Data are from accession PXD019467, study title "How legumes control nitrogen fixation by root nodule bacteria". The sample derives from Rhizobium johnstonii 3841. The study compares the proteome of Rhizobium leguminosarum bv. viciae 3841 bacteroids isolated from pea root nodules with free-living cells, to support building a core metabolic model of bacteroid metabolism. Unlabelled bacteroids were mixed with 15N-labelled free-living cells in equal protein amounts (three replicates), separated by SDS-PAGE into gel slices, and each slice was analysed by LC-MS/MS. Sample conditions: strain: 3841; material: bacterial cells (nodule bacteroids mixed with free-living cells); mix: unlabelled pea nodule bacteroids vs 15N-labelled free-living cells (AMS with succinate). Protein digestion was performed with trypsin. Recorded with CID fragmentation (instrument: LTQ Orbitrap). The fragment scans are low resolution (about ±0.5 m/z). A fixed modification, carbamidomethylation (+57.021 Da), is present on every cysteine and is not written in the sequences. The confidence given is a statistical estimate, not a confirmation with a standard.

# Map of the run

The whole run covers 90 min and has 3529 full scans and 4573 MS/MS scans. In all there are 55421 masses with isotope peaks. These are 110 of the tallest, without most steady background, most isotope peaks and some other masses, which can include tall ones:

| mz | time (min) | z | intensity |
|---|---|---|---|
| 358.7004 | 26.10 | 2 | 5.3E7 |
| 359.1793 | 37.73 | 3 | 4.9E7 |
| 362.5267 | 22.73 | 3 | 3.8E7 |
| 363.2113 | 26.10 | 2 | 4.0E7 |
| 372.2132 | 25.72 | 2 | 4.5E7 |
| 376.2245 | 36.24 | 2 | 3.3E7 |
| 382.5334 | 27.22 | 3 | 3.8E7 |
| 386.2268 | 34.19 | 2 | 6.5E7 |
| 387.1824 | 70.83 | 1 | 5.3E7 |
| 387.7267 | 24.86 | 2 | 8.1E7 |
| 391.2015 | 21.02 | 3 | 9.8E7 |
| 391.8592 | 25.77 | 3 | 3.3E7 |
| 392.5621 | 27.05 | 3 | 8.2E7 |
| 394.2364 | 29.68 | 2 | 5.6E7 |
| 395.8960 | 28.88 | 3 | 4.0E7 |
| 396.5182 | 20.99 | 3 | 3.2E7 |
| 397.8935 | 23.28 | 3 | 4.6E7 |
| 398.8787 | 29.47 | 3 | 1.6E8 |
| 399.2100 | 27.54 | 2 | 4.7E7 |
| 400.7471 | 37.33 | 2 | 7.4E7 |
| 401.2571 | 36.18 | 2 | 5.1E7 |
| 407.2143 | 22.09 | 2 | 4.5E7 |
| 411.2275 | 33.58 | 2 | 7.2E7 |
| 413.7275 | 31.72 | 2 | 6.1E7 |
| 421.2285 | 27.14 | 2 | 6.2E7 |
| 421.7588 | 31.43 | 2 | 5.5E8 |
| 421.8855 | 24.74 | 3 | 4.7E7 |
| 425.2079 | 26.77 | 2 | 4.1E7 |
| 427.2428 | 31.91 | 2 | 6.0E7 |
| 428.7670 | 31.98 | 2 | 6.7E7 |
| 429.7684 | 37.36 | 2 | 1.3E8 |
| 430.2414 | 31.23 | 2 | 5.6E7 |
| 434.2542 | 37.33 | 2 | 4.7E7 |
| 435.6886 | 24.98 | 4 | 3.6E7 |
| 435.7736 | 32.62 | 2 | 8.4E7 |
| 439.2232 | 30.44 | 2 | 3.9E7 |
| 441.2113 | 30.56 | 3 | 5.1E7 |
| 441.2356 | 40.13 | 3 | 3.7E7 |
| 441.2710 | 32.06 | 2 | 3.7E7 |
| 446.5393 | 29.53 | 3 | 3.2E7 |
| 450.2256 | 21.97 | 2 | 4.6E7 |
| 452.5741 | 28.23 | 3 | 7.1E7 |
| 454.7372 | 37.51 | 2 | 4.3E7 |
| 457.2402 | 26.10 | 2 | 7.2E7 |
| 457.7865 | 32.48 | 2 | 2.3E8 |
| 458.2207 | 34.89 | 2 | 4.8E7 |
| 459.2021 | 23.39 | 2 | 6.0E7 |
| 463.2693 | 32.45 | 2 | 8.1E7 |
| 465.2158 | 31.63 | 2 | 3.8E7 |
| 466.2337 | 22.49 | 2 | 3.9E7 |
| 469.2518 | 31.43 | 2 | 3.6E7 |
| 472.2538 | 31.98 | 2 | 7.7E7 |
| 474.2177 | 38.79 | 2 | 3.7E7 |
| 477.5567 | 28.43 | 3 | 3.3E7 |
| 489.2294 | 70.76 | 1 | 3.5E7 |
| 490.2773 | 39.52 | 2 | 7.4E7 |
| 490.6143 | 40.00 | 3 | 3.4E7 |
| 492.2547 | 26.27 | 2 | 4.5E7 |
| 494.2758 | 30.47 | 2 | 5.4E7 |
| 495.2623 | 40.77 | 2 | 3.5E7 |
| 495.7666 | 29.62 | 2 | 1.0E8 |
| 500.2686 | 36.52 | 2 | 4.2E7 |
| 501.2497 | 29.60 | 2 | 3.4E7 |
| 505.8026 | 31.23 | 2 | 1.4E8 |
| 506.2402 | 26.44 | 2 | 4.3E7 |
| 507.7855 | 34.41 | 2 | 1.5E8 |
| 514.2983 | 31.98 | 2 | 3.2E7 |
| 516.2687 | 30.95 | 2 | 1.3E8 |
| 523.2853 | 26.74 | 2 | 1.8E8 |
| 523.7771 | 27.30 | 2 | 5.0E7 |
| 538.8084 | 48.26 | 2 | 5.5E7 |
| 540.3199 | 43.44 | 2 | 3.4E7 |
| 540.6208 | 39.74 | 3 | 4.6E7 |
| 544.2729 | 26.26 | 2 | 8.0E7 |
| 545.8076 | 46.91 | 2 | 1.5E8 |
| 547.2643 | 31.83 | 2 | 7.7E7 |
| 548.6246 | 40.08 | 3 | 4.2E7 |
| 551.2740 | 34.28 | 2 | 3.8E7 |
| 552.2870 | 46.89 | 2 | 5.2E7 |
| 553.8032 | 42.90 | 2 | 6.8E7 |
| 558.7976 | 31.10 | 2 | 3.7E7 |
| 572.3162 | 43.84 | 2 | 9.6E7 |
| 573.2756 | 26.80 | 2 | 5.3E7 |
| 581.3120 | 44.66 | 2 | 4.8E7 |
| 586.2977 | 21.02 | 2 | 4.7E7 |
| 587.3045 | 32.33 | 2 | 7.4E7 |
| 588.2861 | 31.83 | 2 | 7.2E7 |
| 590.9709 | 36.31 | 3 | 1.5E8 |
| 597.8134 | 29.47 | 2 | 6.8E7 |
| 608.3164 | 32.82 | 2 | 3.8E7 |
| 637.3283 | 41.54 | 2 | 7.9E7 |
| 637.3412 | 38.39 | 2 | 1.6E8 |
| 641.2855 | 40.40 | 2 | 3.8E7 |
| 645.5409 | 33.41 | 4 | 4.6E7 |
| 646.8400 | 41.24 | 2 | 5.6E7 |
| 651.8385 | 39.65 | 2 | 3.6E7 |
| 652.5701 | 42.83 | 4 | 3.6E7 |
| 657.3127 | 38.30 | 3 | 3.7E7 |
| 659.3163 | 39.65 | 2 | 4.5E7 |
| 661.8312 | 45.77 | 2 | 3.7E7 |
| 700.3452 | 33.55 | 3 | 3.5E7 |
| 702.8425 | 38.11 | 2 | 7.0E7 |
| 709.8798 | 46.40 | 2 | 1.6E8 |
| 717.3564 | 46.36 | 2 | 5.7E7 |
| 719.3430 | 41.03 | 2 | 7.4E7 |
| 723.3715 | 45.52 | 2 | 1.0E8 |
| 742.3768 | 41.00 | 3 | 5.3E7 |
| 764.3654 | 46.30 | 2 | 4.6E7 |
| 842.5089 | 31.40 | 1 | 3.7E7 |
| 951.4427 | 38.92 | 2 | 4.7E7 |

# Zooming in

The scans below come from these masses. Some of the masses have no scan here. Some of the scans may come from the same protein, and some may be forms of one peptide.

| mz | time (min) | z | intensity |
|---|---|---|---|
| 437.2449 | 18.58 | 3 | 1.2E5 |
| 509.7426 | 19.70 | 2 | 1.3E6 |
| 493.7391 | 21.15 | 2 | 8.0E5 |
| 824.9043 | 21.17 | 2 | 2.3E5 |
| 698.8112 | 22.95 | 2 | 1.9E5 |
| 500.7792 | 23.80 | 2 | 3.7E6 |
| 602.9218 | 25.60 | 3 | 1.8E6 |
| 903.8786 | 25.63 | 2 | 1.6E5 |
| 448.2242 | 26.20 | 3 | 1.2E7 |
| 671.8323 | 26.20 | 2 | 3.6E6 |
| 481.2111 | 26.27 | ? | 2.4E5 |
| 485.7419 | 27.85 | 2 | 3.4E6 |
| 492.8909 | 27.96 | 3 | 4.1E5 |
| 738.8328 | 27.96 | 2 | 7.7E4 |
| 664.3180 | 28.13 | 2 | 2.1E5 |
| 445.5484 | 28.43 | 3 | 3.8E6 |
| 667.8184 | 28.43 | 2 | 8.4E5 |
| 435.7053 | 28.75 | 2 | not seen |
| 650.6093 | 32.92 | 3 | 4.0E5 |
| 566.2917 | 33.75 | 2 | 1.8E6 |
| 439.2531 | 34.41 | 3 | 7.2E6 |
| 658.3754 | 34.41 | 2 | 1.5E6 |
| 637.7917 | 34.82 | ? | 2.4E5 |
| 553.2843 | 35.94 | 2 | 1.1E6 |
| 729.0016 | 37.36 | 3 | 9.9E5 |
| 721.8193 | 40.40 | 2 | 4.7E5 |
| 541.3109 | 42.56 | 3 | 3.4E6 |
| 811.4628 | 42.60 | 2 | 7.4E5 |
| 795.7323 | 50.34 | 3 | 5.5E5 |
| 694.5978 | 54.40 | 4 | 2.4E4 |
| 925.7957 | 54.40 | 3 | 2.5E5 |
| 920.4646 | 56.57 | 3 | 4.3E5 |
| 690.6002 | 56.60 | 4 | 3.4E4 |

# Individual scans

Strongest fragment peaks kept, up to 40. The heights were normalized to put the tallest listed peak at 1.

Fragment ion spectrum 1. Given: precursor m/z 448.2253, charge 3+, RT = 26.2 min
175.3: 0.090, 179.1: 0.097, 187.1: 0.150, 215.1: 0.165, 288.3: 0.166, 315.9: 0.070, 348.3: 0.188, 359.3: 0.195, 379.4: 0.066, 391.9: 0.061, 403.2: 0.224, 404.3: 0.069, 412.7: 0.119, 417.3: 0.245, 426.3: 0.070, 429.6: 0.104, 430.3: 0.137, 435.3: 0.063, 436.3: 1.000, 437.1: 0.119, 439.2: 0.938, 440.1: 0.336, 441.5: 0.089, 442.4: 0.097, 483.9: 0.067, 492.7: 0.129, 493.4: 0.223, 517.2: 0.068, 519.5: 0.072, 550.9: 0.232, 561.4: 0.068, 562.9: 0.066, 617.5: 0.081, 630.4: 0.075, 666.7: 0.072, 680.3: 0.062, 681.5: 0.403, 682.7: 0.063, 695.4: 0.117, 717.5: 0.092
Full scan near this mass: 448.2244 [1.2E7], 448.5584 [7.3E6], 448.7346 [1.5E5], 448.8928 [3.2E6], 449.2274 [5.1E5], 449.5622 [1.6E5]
Rank 1: TVHEIDSDSALR, 98%
Fragment assignments: 439.2: y8++, 359.3: y3, 348.3: b6++, 288.3: y2, 492.7: b9++, 695.4: b6, 442.4: parent-H2O+++, 175.3: y1, 630.4: y6-H2O, 315.9: y6-H2O++, 561.4: y5, 483.9: b9-H2O++, 562.9: y10-H2O++, 391.9: b7++

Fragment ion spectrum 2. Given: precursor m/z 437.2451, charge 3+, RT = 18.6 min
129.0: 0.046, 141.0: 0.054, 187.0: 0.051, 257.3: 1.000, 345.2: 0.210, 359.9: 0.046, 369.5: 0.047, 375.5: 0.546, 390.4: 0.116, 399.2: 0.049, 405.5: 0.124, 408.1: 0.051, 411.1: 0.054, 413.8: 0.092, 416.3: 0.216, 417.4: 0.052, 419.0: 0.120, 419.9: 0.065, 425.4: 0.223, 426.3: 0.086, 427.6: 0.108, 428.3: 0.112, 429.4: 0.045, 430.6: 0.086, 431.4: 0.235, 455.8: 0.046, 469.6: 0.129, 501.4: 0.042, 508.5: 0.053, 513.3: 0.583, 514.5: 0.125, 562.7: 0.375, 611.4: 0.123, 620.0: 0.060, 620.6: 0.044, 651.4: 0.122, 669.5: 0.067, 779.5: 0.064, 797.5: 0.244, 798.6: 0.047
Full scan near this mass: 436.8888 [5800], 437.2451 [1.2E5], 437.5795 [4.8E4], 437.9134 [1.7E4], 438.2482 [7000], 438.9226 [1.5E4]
Rank 1: ADGEKPAKPAVAR, 99%
Fragment assignments: 257.3: y5++, 513.3: y5, 375.5: y11+++, 562.7: y11++, 797.5: b8, 431.4: parent-H2O+++, 416.3: y4, 345.2: y3, 469.6: y9++, 514.5: y5 13C, 405.5: y8++, 651.4: b7-H2O, 390.4: b8-H2O++, 413.8: y12+++, 669.5: b7, 779.5: b8-H2O, 620.0: y12++, 417.4: y4 13C, 187.0: b2, 798.6: b8 13C, 501.4: b5

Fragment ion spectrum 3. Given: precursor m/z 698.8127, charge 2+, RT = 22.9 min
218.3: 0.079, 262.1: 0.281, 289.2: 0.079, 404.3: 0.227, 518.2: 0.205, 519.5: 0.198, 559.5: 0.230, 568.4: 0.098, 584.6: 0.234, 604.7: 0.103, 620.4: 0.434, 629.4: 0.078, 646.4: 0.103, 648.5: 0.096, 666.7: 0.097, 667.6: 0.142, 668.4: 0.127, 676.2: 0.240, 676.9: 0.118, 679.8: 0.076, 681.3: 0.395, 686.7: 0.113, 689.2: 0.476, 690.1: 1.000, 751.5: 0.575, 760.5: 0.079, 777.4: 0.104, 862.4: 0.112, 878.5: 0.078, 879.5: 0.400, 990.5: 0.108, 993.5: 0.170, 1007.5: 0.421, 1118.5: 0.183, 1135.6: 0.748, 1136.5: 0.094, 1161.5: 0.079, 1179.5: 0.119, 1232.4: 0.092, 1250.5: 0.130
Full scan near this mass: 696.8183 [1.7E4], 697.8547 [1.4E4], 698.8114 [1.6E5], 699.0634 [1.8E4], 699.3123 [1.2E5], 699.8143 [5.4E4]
Rank 1: TCQQQMTDSVAK, 99%
Fragment assignments: 690.1: parent-H2O++, 1135.6: y10, 751.5: y7, 620.4: y6, 1007.5: y9, 879.5: y8, 262.1: b2, 559.5: y10-H2O++, 404.3: y4, 518.2: b4, 1118.5: y10-NH3, 993.5: b8, 1250.5: b11, 1179.5: b10, 862.4: y8-NH3, 990.5: y9-NH3, 777.4: b6, 646.4: b5, 568.4: y10++, 648.5: y11++, 1136.5: y10 13C, 1161.5: b10-H2O, 218.3: y2, 629.4: b5-NH3, 878.5: b7

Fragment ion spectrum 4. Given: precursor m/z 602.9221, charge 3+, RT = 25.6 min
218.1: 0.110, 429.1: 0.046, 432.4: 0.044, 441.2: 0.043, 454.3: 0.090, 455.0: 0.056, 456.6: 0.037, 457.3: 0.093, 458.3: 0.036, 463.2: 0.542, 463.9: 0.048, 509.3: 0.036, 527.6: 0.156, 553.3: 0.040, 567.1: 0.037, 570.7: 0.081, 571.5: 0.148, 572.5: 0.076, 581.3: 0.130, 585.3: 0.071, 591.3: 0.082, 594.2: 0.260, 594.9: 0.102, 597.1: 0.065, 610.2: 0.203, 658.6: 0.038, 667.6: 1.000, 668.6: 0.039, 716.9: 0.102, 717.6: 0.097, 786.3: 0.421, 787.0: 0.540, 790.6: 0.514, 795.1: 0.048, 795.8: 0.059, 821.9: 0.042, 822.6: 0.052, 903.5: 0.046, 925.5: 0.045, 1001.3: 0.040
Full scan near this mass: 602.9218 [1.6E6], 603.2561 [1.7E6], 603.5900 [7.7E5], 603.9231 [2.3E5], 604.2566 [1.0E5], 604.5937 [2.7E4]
Rank 1: QVFVDNCAACHGDDAK, 90%
Fragment assignments: 667.6: y12++, 790.6: y14++, 786.3: b14-H2O++, 527.6: y14+++, 571.5: b5-H2O, 218.1: y2, 716.9: y13++, 457.3: b4-NH3, 597.1: parent-H2O+++, 821.9: b15-H2O++, 458.3: b4-NH3 13C

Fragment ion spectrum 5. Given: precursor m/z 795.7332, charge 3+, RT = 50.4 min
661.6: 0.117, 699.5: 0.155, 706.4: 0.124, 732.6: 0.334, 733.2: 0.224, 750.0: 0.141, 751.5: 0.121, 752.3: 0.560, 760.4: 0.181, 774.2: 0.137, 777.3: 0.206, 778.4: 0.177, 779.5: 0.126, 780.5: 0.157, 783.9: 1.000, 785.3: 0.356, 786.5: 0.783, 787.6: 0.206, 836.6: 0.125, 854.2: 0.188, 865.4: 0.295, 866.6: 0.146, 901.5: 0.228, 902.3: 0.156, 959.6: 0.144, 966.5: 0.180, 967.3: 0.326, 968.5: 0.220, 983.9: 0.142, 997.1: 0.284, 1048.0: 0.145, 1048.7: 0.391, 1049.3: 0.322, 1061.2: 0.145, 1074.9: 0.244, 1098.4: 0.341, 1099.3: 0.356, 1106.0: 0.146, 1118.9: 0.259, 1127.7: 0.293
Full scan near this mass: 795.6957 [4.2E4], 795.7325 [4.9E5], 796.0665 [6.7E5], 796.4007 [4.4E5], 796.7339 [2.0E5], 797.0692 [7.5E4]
Rank 1: ELCDQHGILLIADEVQTGFAR, 90%
Fragment assignments: 997.1: b18++, 854.2: b15++, 760.4: y7-H2O, 1106.0: b20++

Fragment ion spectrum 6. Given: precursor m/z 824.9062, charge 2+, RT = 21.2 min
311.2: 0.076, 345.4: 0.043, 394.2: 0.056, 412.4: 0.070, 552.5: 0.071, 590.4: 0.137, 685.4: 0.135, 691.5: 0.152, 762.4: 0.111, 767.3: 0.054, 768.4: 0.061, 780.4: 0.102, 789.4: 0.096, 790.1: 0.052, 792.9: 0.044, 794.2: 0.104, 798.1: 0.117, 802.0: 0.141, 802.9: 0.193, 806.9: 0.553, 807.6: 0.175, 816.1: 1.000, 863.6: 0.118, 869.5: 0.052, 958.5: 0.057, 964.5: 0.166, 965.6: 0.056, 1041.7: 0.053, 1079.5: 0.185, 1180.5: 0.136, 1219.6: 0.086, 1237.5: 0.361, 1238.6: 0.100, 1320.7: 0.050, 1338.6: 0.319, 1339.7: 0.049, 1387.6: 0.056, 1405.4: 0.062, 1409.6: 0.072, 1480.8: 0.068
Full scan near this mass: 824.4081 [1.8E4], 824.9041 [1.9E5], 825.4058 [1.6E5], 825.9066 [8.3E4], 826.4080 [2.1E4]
Rank 1: APAATGTDTTATGSTTPK, 99%
Fragment assignments: 816.1: parent-H2O++, 1237.5: y13, 1338.6: y14, 1079.5: y11, 964.5: y10, 691.5: y7, 590.4: y6, 1180.5: y12, 685.4: b8, 863.6: y9, 762.4: y8, 780.4: y17-H2O++, 1238.6: y13 13C, 789.4: y17++, 1219.6: y13-H2O, 311.2: b4, 1409.6: y15, 552.5: b7-H2O, 412.4: b5, 1480.8: y16, 1405.4: b16, 768.4: b9-H2O, 958.5: b11, 1387.6: b16-H2O, 965.6: y10 13C, 394.2: b5-H2O, 1041.7: b12-H2O, 869.5: b10-H2O, 1320.7: y14-H2O, 1339.7: y14 13C, 345.4: y3

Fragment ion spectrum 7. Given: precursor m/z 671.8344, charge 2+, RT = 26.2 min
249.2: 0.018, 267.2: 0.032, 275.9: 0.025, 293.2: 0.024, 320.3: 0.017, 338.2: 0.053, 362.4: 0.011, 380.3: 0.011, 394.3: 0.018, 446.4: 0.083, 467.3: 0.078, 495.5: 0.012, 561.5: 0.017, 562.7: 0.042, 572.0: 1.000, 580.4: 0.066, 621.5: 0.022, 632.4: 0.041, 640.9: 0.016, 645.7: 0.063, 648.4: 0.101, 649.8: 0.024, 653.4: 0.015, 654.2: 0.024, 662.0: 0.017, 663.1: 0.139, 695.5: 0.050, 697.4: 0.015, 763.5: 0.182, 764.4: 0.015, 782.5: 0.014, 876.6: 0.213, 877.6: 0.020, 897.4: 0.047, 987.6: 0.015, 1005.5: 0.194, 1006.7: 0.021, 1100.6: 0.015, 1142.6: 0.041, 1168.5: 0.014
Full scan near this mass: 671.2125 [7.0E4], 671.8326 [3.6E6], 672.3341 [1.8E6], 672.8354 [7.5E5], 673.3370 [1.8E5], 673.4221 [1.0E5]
Rank 1: TVHEIDSDSALR, 99%
Fragment assignments: 572.0: y10++, 876.6: y8, 1005.5: y9, 763.5: y7, 663.1: parent-H2O++, 648.4: y6, 446.4: y4, 467.3: b4, 580.4: b5, 338.2: b3, 695.5: b6, 897.4: b8, 1142.6: y10, 621.5: y11++, 1006.7: y9 13C, 877.6: y8 13C, 320.3: b3-H2O, 987.6: y9-H2O, 782.5: b7

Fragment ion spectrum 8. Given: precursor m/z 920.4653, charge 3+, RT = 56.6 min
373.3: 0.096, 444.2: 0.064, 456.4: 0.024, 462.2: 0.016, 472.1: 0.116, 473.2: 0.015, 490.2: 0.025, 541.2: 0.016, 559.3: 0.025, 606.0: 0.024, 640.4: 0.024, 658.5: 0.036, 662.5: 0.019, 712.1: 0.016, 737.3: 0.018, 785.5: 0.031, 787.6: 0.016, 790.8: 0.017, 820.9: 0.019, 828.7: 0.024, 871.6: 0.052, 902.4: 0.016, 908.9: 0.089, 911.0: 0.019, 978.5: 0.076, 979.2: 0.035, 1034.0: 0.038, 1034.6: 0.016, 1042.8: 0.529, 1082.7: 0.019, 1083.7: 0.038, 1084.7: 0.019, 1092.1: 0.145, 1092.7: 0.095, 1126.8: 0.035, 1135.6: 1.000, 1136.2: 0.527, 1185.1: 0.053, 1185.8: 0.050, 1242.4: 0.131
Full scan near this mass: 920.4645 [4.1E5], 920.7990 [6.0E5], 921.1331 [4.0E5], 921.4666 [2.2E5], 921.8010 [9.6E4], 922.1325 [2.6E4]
Rank 1: EFNVSVQDVTAFVLGGHGDTMVPLAR, 99%
Fragment assignments: 1135.6: y22++, 1042.8: y20++, 1092.1: y21++, 1242.4: y24++, 472.1: b4-H2O, 373.3: b3-H2O, 1185.1: y23++, 658.5: b6-H2O, 785.5: y15++, 559.3: b5-H2O, 490.2: b4, 828.7: y24+++, 606.0: y12++, 456.4: y4, 473.2: b4-H2O 13C

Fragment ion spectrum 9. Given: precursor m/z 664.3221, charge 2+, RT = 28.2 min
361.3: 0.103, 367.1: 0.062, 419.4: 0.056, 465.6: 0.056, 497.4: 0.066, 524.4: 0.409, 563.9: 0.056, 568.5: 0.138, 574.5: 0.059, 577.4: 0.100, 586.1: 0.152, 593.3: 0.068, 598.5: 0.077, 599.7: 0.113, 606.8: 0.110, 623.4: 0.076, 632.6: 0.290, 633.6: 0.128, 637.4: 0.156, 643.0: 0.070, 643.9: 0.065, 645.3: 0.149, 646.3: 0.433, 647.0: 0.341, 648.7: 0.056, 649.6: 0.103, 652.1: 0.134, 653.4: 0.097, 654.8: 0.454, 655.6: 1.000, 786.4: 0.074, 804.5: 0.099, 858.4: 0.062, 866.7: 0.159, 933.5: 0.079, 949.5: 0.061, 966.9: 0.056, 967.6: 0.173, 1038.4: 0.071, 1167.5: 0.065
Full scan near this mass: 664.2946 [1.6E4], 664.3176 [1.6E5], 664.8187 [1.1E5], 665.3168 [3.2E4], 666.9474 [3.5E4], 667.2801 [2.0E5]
Rank 1: GVGM(ox)TTQIYADR, 99%
Fragment assignments: 655.6: parent-H2O++, 524.4: y4, 967.6: y8, 866.7: y7, 637.4: y5, 361.3: y3 or b4, 577.4: y10-H2O++, 804.5: b8, 786.4: b8-H2O

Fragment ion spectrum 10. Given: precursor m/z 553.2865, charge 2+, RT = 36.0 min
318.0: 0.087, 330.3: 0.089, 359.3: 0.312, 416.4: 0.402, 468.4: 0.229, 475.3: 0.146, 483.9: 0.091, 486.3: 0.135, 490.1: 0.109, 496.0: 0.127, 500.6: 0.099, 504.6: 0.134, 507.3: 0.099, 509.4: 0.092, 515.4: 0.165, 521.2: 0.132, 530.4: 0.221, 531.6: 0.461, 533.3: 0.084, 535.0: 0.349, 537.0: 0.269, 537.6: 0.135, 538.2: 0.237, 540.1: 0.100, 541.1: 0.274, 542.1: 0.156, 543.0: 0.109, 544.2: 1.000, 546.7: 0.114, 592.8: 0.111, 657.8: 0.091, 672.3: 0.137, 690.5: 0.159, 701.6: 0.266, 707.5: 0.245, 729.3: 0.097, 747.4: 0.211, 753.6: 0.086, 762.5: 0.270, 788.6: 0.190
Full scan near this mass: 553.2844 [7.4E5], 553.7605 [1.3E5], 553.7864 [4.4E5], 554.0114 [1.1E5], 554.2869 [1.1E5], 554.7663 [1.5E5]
Rank 1: GLFSGEVGSPR, 99%
Fragment assignments: 544.2: parent-H2O++, 416.4: y4, 359.3: y3, 701.6: y7, 747.4: b8, 788.6: y8, 515.4: y5, 690.5: b7

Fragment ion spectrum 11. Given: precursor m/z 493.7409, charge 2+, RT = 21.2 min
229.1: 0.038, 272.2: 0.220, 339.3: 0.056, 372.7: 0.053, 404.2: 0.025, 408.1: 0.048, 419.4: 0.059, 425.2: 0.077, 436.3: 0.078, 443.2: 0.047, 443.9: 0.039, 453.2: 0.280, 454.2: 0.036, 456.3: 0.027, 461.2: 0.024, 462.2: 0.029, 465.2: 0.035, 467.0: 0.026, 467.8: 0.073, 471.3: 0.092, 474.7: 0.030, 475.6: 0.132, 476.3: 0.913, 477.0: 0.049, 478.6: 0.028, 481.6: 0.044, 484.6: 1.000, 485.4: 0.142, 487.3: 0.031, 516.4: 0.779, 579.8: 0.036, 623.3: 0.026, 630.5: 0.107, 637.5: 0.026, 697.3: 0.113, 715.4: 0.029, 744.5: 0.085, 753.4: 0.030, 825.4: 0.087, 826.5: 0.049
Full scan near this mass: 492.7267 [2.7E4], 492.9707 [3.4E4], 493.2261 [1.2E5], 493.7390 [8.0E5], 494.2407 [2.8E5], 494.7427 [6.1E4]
Rank 1: ELNNPM(ox)PR, 99%
Fragment assignments: 484.6: parent-H2O++, 516.4: y4, 453.2: b4-H2O, 272.2: y2, 697.3: b6-H2O, 630.5: y5, 471.3: b4, 744.5: y6, 419.4: y3, 339.3: b3-H2O, 715.4: b6

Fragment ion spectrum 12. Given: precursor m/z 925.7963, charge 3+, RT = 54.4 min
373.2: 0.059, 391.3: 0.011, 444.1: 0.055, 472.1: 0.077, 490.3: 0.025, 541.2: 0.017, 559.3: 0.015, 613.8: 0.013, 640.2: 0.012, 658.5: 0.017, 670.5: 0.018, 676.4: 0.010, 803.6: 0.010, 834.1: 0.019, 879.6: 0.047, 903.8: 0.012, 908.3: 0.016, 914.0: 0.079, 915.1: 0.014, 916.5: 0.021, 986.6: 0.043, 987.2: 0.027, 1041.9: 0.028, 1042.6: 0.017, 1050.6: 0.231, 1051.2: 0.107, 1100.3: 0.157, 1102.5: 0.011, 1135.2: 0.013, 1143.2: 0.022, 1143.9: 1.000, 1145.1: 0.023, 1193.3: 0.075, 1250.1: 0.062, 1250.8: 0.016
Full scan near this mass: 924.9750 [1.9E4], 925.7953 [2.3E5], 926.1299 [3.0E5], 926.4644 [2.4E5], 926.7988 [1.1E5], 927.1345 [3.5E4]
Compared with scan 8, this peptide measures about 15.99 Da heavier. Shared peaks include that scan's b4. Shifted by that mass, divided by the ion's charge: that scan's y20++ to 1050.6, y21++ to 1100.3, y22++ to 1143.9, y23++ to 1193.3, y24++ to 1250.1.
Rank 1: EFNVSVQDVTAFVLGGHGDTM(ox)VPLAR, 90%
Fragment assignments: 1143.9: y22++, 1050.6: y20++, 1100.3: y21++, 472.1: b4-H2O, 1193.3: y23++, 1250.1: y24++, 373.2: b3-H2O, 879.6: y17++, 986.6: y19++, 490.3: b4

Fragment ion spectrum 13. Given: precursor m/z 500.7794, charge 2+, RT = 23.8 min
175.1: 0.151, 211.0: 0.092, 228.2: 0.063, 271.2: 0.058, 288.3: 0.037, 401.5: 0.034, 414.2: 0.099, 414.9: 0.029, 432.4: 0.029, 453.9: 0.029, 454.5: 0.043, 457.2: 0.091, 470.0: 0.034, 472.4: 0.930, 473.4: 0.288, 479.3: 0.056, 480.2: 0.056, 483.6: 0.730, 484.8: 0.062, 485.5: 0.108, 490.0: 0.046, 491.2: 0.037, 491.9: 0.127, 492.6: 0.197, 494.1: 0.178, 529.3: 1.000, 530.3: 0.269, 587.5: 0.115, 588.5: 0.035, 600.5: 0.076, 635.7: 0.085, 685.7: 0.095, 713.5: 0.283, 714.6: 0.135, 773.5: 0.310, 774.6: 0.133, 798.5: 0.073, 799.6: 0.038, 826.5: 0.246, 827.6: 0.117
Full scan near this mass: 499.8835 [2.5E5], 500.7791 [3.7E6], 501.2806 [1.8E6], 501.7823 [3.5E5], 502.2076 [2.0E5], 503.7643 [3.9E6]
Rank 1: ARGEDAIIR, 99%
Fragment assignments: 529.3: b5, 472.4: y4, 773.5: y7, 473.4: y4 13C, 713.5: b7, 530.3: b5 13C, 826.5: b8, 175.1: y1, 714.6: b7 13C, 774.6: y7 13C, 491.9: parent-H2O++, 827.6: b8 13C, 587.5: y5, 414.2: b4, 211.0: b2-NH3, 600.5: b6, 798.5: a8, 228.2: b2, 271.2: y2-NH3, 288.3: y2, 588.5: y5 13C, 401.5: y3

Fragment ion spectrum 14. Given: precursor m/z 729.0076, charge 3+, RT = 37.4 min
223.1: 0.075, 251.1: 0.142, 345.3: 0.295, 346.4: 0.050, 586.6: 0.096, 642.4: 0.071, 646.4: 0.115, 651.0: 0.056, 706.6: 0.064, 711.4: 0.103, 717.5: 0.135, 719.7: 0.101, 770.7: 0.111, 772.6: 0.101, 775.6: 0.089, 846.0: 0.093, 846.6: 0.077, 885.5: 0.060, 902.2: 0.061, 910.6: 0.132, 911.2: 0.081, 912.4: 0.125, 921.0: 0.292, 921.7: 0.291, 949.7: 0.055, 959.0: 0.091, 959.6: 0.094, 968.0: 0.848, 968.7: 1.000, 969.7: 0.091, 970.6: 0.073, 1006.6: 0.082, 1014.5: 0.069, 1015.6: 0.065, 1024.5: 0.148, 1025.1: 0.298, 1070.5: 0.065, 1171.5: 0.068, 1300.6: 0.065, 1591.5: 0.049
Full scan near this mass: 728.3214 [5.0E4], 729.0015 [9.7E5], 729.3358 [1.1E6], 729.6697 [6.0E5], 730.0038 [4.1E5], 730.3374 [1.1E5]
Rank 1: HIDEFSGVETTGHEWDGIR, 99%
Fragment assignments: 968.0: y17++, 345.3: y3, 921.0: b16++, 1024.5: y18++, 251.1: b2, 910.6: y16++, 912.4: y7, 646.4: y5, 770.7: b14++, 711.4: b6-H2O, 772.6: y14++, 586.6: y10++, 846.0: y15++, 959.0: y17-H2O++, 775.6: y6, 223.1: a2, 642.4: b5, 1014.5: b9, 1171.5: y10, 1070.5: y9, 1300.6: y11, 885.5: b8, 651.0: y11++, 949.7: b17++

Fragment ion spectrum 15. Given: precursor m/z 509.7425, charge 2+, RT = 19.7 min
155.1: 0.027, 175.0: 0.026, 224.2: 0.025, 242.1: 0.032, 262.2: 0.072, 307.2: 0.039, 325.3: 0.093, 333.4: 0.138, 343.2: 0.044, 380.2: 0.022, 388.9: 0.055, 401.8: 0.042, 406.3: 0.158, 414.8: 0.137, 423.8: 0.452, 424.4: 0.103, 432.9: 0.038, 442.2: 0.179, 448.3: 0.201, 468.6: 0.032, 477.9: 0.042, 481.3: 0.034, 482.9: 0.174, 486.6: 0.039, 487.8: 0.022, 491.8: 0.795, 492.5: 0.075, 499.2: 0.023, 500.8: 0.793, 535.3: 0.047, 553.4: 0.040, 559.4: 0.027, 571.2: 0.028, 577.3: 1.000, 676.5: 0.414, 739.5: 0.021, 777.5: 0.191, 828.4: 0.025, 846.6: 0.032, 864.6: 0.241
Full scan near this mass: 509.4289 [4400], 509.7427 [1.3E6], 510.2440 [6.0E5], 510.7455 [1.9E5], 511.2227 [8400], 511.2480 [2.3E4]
Rank 1: GPSTVEDASR, 99%
Fragment assignments: 577.3: y5, 500.8: parent-H2O++, 423.8: y8-H2O++, 676.5: y6, 864.6: y8, 448.3: y4, 777.5: y7, 442.2: b5, 333.4: y3, 424.4: b5-H2O, 325.3: b4-H2O, 262.2: y2, 343.2: b4, 553.4: b6-H2O, 432.9: y8++, 481.3: y9++, 242.1: b3, 846.6: y8-H2O, 571.2: b6, 559.4: y5-H2O, 155.1: b2, 224.2: b3-H2O, 739.5: b8-H2O

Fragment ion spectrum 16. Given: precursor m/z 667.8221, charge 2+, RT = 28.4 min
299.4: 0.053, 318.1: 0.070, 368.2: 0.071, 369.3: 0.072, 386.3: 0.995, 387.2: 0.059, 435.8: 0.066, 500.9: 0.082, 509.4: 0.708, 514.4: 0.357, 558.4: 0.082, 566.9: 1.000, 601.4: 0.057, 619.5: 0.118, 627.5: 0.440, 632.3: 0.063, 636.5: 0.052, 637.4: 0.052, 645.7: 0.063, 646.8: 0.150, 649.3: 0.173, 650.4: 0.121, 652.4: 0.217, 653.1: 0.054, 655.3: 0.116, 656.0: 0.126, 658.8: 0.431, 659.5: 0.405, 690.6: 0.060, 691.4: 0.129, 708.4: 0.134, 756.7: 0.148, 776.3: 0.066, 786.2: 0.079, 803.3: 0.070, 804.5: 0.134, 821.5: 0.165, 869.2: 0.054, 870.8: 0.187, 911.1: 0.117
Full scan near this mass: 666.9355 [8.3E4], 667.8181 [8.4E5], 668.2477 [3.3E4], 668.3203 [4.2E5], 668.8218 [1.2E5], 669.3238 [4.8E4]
Rank 1: SDDFNELKPNR, 99%
Fragment assignments: 566.9: y9++, 386.3: y3, 509.4: y8++, 627.5: y5, 658.8: parent-H2O++, 514.4: y4, 870.8: y7, 821.5: b7, 756.7: y6, 804.5: b7-NH3, 708.4: b6, 691.4: b6-NH3, 369.3: y3-NH3, 368.2: y3-H2O, 803.3: b7-H2O, 318.1: b3, 435.8: y7++, 387.2: y3 13C

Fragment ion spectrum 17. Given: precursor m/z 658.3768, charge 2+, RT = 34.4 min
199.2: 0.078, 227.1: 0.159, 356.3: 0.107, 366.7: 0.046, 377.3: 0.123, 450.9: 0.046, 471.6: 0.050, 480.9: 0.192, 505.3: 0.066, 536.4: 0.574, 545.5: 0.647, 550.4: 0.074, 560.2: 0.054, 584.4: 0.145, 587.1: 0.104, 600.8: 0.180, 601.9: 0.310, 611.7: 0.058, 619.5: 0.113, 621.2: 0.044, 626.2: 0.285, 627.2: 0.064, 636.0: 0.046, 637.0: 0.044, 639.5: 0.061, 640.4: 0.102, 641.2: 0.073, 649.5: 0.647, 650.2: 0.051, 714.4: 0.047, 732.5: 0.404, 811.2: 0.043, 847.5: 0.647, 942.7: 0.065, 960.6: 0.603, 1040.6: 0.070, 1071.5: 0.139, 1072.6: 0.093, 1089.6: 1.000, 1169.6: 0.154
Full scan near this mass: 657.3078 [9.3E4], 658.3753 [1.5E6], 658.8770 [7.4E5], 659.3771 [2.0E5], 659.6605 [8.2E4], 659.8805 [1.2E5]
Rank 1: IIEIDLNKTEK, 99%
Fragment assignments: 1089.6: y9, 847.5: y7, 545.5: y9++, 649.5: parent-H2O++, 960.6: y8, 536.4: y9-H2O++, 732.5: y6, 601.9: y10++, 480.9: y8++, 227.1: b2, 1169.6: b10, 584.4: b5, 377.3: y3, 619.5: y5, 356.3: b3, 199.2: a2, 1040.6: b9, 505.3: y4, 942.7: y8-H2O, 714.4: y6-H2O

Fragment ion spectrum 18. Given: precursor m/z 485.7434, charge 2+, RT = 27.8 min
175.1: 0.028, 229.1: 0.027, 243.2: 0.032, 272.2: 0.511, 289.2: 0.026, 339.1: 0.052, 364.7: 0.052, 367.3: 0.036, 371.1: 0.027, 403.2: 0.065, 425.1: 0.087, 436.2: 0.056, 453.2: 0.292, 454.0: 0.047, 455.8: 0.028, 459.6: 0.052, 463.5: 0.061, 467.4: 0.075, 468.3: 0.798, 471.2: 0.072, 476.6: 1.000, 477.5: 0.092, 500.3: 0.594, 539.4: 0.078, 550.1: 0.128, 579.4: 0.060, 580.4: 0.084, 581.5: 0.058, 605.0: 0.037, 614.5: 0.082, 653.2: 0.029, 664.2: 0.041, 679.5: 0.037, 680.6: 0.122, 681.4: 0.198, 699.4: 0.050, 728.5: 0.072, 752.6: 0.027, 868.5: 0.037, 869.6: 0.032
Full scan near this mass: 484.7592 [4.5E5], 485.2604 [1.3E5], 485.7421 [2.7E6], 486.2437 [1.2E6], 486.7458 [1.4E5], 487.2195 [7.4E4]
Against scan 11, the neutral mass is about 16.00 Da lighter. The peaks in common include that scan's b4 and y2. Moved by the same mass: scan 11's b6 to 699.4, y3 to 403.2, y4 to 500.3, y5 to 614.5, y6 to 728.5.
Rank 1: ELNNPMPR, 99%
Fragment assignments: 476.6: parent-H2O++, 500.3: y4, 272.2: y2, 453.2: b4-H2O, 681.4: b6-H2O, 614.5: y5, 471.2: b4, 728.5: y6, 403.2: y3, 364.7: y6++, 339.1: b3-H2O, 699.4: b6, 454.0: b4-H2O 13C, 243.2: b2, 175.1: y1

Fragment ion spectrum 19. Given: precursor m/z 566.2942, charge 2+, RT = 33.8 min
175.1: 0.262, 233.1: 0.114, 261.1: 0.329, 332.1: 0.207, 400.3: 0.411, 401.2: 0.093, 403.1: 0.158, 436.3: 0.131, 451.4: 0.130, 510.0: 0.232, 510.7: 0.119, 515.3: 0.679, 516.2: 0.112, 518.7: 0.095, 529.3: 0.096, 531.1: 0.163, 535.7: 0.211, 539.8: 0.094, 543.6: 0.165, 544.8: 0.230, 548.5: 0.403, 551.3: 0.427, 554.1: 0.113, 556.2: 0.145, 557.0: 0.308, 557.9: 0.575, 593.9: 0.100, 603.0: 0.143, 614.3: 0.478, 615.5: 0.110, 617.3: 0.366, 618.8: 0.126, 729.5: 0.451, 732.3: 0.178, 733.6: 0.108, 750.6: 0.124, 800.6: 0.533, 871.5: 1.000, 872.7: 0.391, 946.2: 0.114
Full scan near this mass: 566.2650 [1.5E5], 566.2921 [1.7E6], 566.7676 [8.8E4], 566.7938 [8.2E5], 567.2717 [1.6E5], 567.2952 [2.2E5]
Rank 1: LFAADVDPQR, 99%
Fragment assignments: 871.5: y8, 515.3: y4, 800.6: y7, 614.3: y5, 729.5: y6, 400.3: y3, 617.3: b6, 261.1: b2, 557.0: parent-H2O++, 175.1: y1, 510.0: y9++, 332.1: b3, 732.3: b7, 403.1: b4, 436.3: y8++, 233.1: a2, 516.2: y4 13C, 615.5: y5 13C, 401.2: y3 13C

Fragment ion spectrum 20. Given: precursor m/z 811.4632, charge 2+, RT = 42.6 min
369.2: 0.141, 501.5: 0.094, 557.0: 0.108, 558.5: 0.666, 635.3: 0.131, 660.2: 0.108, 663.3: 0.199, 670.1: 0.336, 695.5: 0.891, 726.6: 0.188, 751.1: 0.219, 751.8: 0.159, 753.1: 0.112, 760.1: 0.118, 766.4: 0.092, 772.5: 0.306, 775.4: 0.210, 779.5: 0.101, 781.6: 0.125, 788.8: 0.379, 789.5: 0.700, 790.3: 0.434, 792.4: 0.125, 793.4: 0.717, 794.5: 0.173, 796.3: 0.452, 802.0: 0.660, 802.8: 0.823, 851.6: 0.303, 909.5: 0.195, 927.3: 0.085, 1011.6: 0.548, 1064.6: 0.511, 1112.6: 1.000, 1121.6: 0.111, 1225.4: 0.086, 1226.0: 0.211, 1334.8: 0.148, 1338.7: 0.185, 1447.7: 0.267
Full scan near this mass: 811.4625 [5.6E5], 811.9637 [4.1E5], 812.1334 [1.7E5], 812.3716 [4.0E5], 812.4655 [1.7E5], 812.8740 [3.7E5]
Rank 1: GLILLTCGVHGNVIR, 99%
Fragment assignments: 1112.6: y10, 695.5: y6, 802.8: parent-H2O++, 558.5: y5, 1011.6: y9, 1064.6: b10, 670.1: y12++, 851.6: y8, 1447.7: b14, 909.5: b9-H2O, 726.6: y13++, 1338.7: y12, 1334.8: b13, 369.2: y3-H2O or a4, 1121.6: b11, 557.0: y10++, 501.5: y4, 927.3: b9

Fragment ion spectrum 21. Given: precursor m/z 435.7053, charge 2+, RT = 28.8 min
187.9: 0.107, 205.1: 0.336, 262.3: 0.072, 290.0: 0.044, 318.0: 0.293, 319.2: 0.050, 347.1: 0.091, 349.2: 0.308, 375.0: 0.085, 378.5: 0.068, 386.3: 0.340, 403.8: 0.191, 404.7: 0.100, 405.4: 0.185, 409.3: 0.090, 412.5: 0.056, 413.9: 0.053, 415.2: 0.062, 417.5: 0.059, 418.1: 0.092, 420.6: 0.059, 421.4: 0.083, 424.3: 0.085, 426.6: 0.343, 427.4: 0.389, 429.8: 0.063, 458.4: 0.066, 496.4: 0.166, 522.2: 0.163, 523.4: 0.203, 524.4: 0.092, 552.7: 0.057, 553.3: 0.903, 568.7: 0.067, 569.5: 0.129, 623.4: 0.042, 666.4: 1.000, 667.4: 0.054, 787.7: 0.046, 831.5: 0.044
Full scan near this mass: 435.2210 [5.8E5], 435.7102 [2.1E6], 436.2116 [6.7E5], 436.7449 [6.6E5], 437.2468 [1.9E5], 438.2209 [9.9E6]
Rank 1: GM(ox)LGFSSR, 90%
Fragment assignments: 666.4: y6, 553.3: y5, 426.6: parent-H2O++, 205.1: b2, 349.2: y3, 318.0: b3, 496.4: y4, 522.2: b5, 375.0: b4, 262.3: y2, 667.4: y6 13C

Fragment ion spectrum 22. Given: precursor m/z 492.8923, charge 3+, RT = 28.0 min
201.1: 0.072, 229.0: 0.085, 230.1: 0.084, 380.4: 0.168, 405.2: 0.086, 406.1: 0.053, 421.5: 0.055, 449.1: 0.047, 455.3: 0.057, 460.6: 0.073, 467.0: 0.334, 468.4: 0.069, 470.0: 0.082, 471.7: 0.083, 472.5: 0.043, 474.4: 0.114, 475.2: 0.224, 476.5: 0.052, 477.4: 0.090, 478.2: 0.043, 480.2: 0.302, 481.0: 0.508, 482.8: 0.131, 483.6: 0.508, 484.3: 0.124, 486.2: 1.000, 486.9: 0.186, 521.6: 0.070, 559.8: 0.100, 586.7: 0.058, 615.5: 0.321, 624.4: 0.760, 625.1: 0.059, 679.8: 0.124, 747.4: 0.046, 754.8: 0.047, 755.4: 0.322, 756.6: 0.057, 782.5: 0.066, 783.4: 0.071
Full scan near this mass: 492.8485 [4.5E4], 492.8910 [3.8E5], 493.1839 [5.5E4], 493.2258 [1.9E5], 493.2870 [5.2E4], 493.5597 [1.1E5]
Rank 1: TQEDEDSQLFHK, 90%
Fragment assignments: 624.4: y10++, 467.0: b8++, 486.9: parent-H2O+++, 380.4: y6++, 679.8: y11-NH3++ or y11-H2O++, 474.4: b4, 559.8: y9++

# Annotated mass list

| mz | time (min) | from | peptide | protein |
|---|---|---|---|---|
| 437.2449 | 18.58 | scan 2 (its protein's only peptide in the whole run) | ADGEKPAKPAVAR | Pseudouridine synthase (Q1MKW5) (rests on one peptide) |
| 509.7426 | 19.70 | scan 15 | GPSTVEDASR | citM |
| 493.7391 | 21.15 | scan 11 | ELNNPM(ox)PR | fixP2 |
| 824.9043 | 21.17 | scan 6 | APAATGTDTTATGSTTPK | PRC family protein (Q1MKU4) |
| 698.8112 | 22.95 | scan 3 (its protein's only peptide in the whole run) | TCQQQMTDSVAK | Poly(3-hydroxyalkanoate) polymerase subunit PhaE (Q1M842) (rests on one peptide) |
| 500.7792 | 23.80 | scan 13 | ARGEDAIIR | fixP2 |
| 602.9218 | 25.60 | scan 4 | QVFVDNCAACHGDDAK | fixP2 |
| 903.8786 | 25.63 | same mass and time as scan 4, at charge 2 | QVFVDNCAACHGDDAK | fixP2 |
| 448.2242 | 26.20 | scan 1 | TVHEIDSDSALR | fixP2 |
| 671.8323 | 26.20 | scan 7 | TVHEIDSDSALR | fixP2 |
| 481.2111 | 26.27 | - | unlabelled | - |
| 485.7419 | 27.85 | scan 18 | ELNNPMPR | fixP2 |
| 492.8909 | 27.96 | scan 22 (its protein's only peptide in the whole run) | TQEDEDSQLFHK | hemF (rests on one peptide) |
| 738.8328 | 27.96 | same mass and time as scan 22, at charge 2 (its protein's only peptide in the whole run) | TQEDEDSQLFHK | hemF (rests on one peptide) |
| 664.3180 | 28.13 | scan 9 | GVGM(ox)TTQIYADR | goaG |
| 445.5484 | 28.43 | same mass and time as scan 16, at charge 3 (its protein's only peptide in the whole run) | SDDFNELKPNR | fixC (rests on one peptide) |
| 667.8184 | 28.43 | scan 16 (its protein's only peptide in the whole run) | SDDFNELKPNR | fixC (rests on one peptide) |
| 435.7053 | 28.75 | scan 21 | GM(ox)LGFSSR | fixP2 |
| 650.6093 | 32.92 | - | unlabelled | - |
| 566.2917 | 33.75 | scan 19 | LFAADVDPQR | goaG |
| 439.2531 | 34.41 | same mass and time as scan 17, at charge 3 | IIEIDLNKTEK | mdh |
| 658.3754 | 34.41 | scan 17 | IIEIDLNKTEK | mdh |
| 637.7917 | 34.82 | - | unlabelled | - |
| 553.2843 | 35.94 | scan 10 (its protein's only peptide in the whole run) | GLFSGEVGSPR | Chitooligosaccharide deacetylase (Q1M4W5) (rests on one peptide) |
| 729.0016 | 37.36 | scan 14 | HIDEFSGVETTGHEWDGIR | fixP2 |
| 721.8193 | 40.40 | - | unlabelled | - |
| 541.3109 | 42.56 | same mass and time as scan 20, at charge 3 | GLILLTCGVHGNVIR | goaG |
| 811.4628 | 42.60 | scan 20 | GLILLTCGVHGNVIR | goaG |
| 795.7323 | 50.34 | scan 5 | ELCDQHGILLIADEVQTGFAR | goaG |
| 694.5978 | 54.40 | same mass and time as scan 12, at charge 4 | EFNVSVQDVTAFVLGGHGDTM(ox)VPLAR | mdh |
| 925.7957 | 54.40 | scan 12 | EFNVSVQDVTAFVLGGHGDTM(ox)VPLAR | mdh |
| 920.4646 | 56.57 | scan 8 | EFNVSVQDVTAFVLGGHGDTMVPLAR | mdh |
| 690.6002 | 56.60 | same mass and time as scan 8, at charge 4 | EFNVSVQDVTAFVLGGHGDTMVPLAR | mdh |

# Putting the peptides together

- Scans 1, 4, 7, 11, 13, 14, 18 and 21: 6 peptides of Cbb3-type cytochrome c oxidase subunit (fixP2, Q1M8X3). These scans cover residues 5-31, 63-70, 95-106, 210-225 and 243-251 of its 287 residues.
- Scans 5, 9, 19 and 20: 4 peptides of 4-aminobutyrate aminotransferase (goaG, Q1MN62). These scans cover residues 17-28, 189-198, 226-246 and 382-396 of its 426 residues.
- Scans 8, 12 and 17: 2 peptides of Malate dehydrogenase (mdh, O33525). These scans cover residues 160-185 and 285-295 of its 320 residues.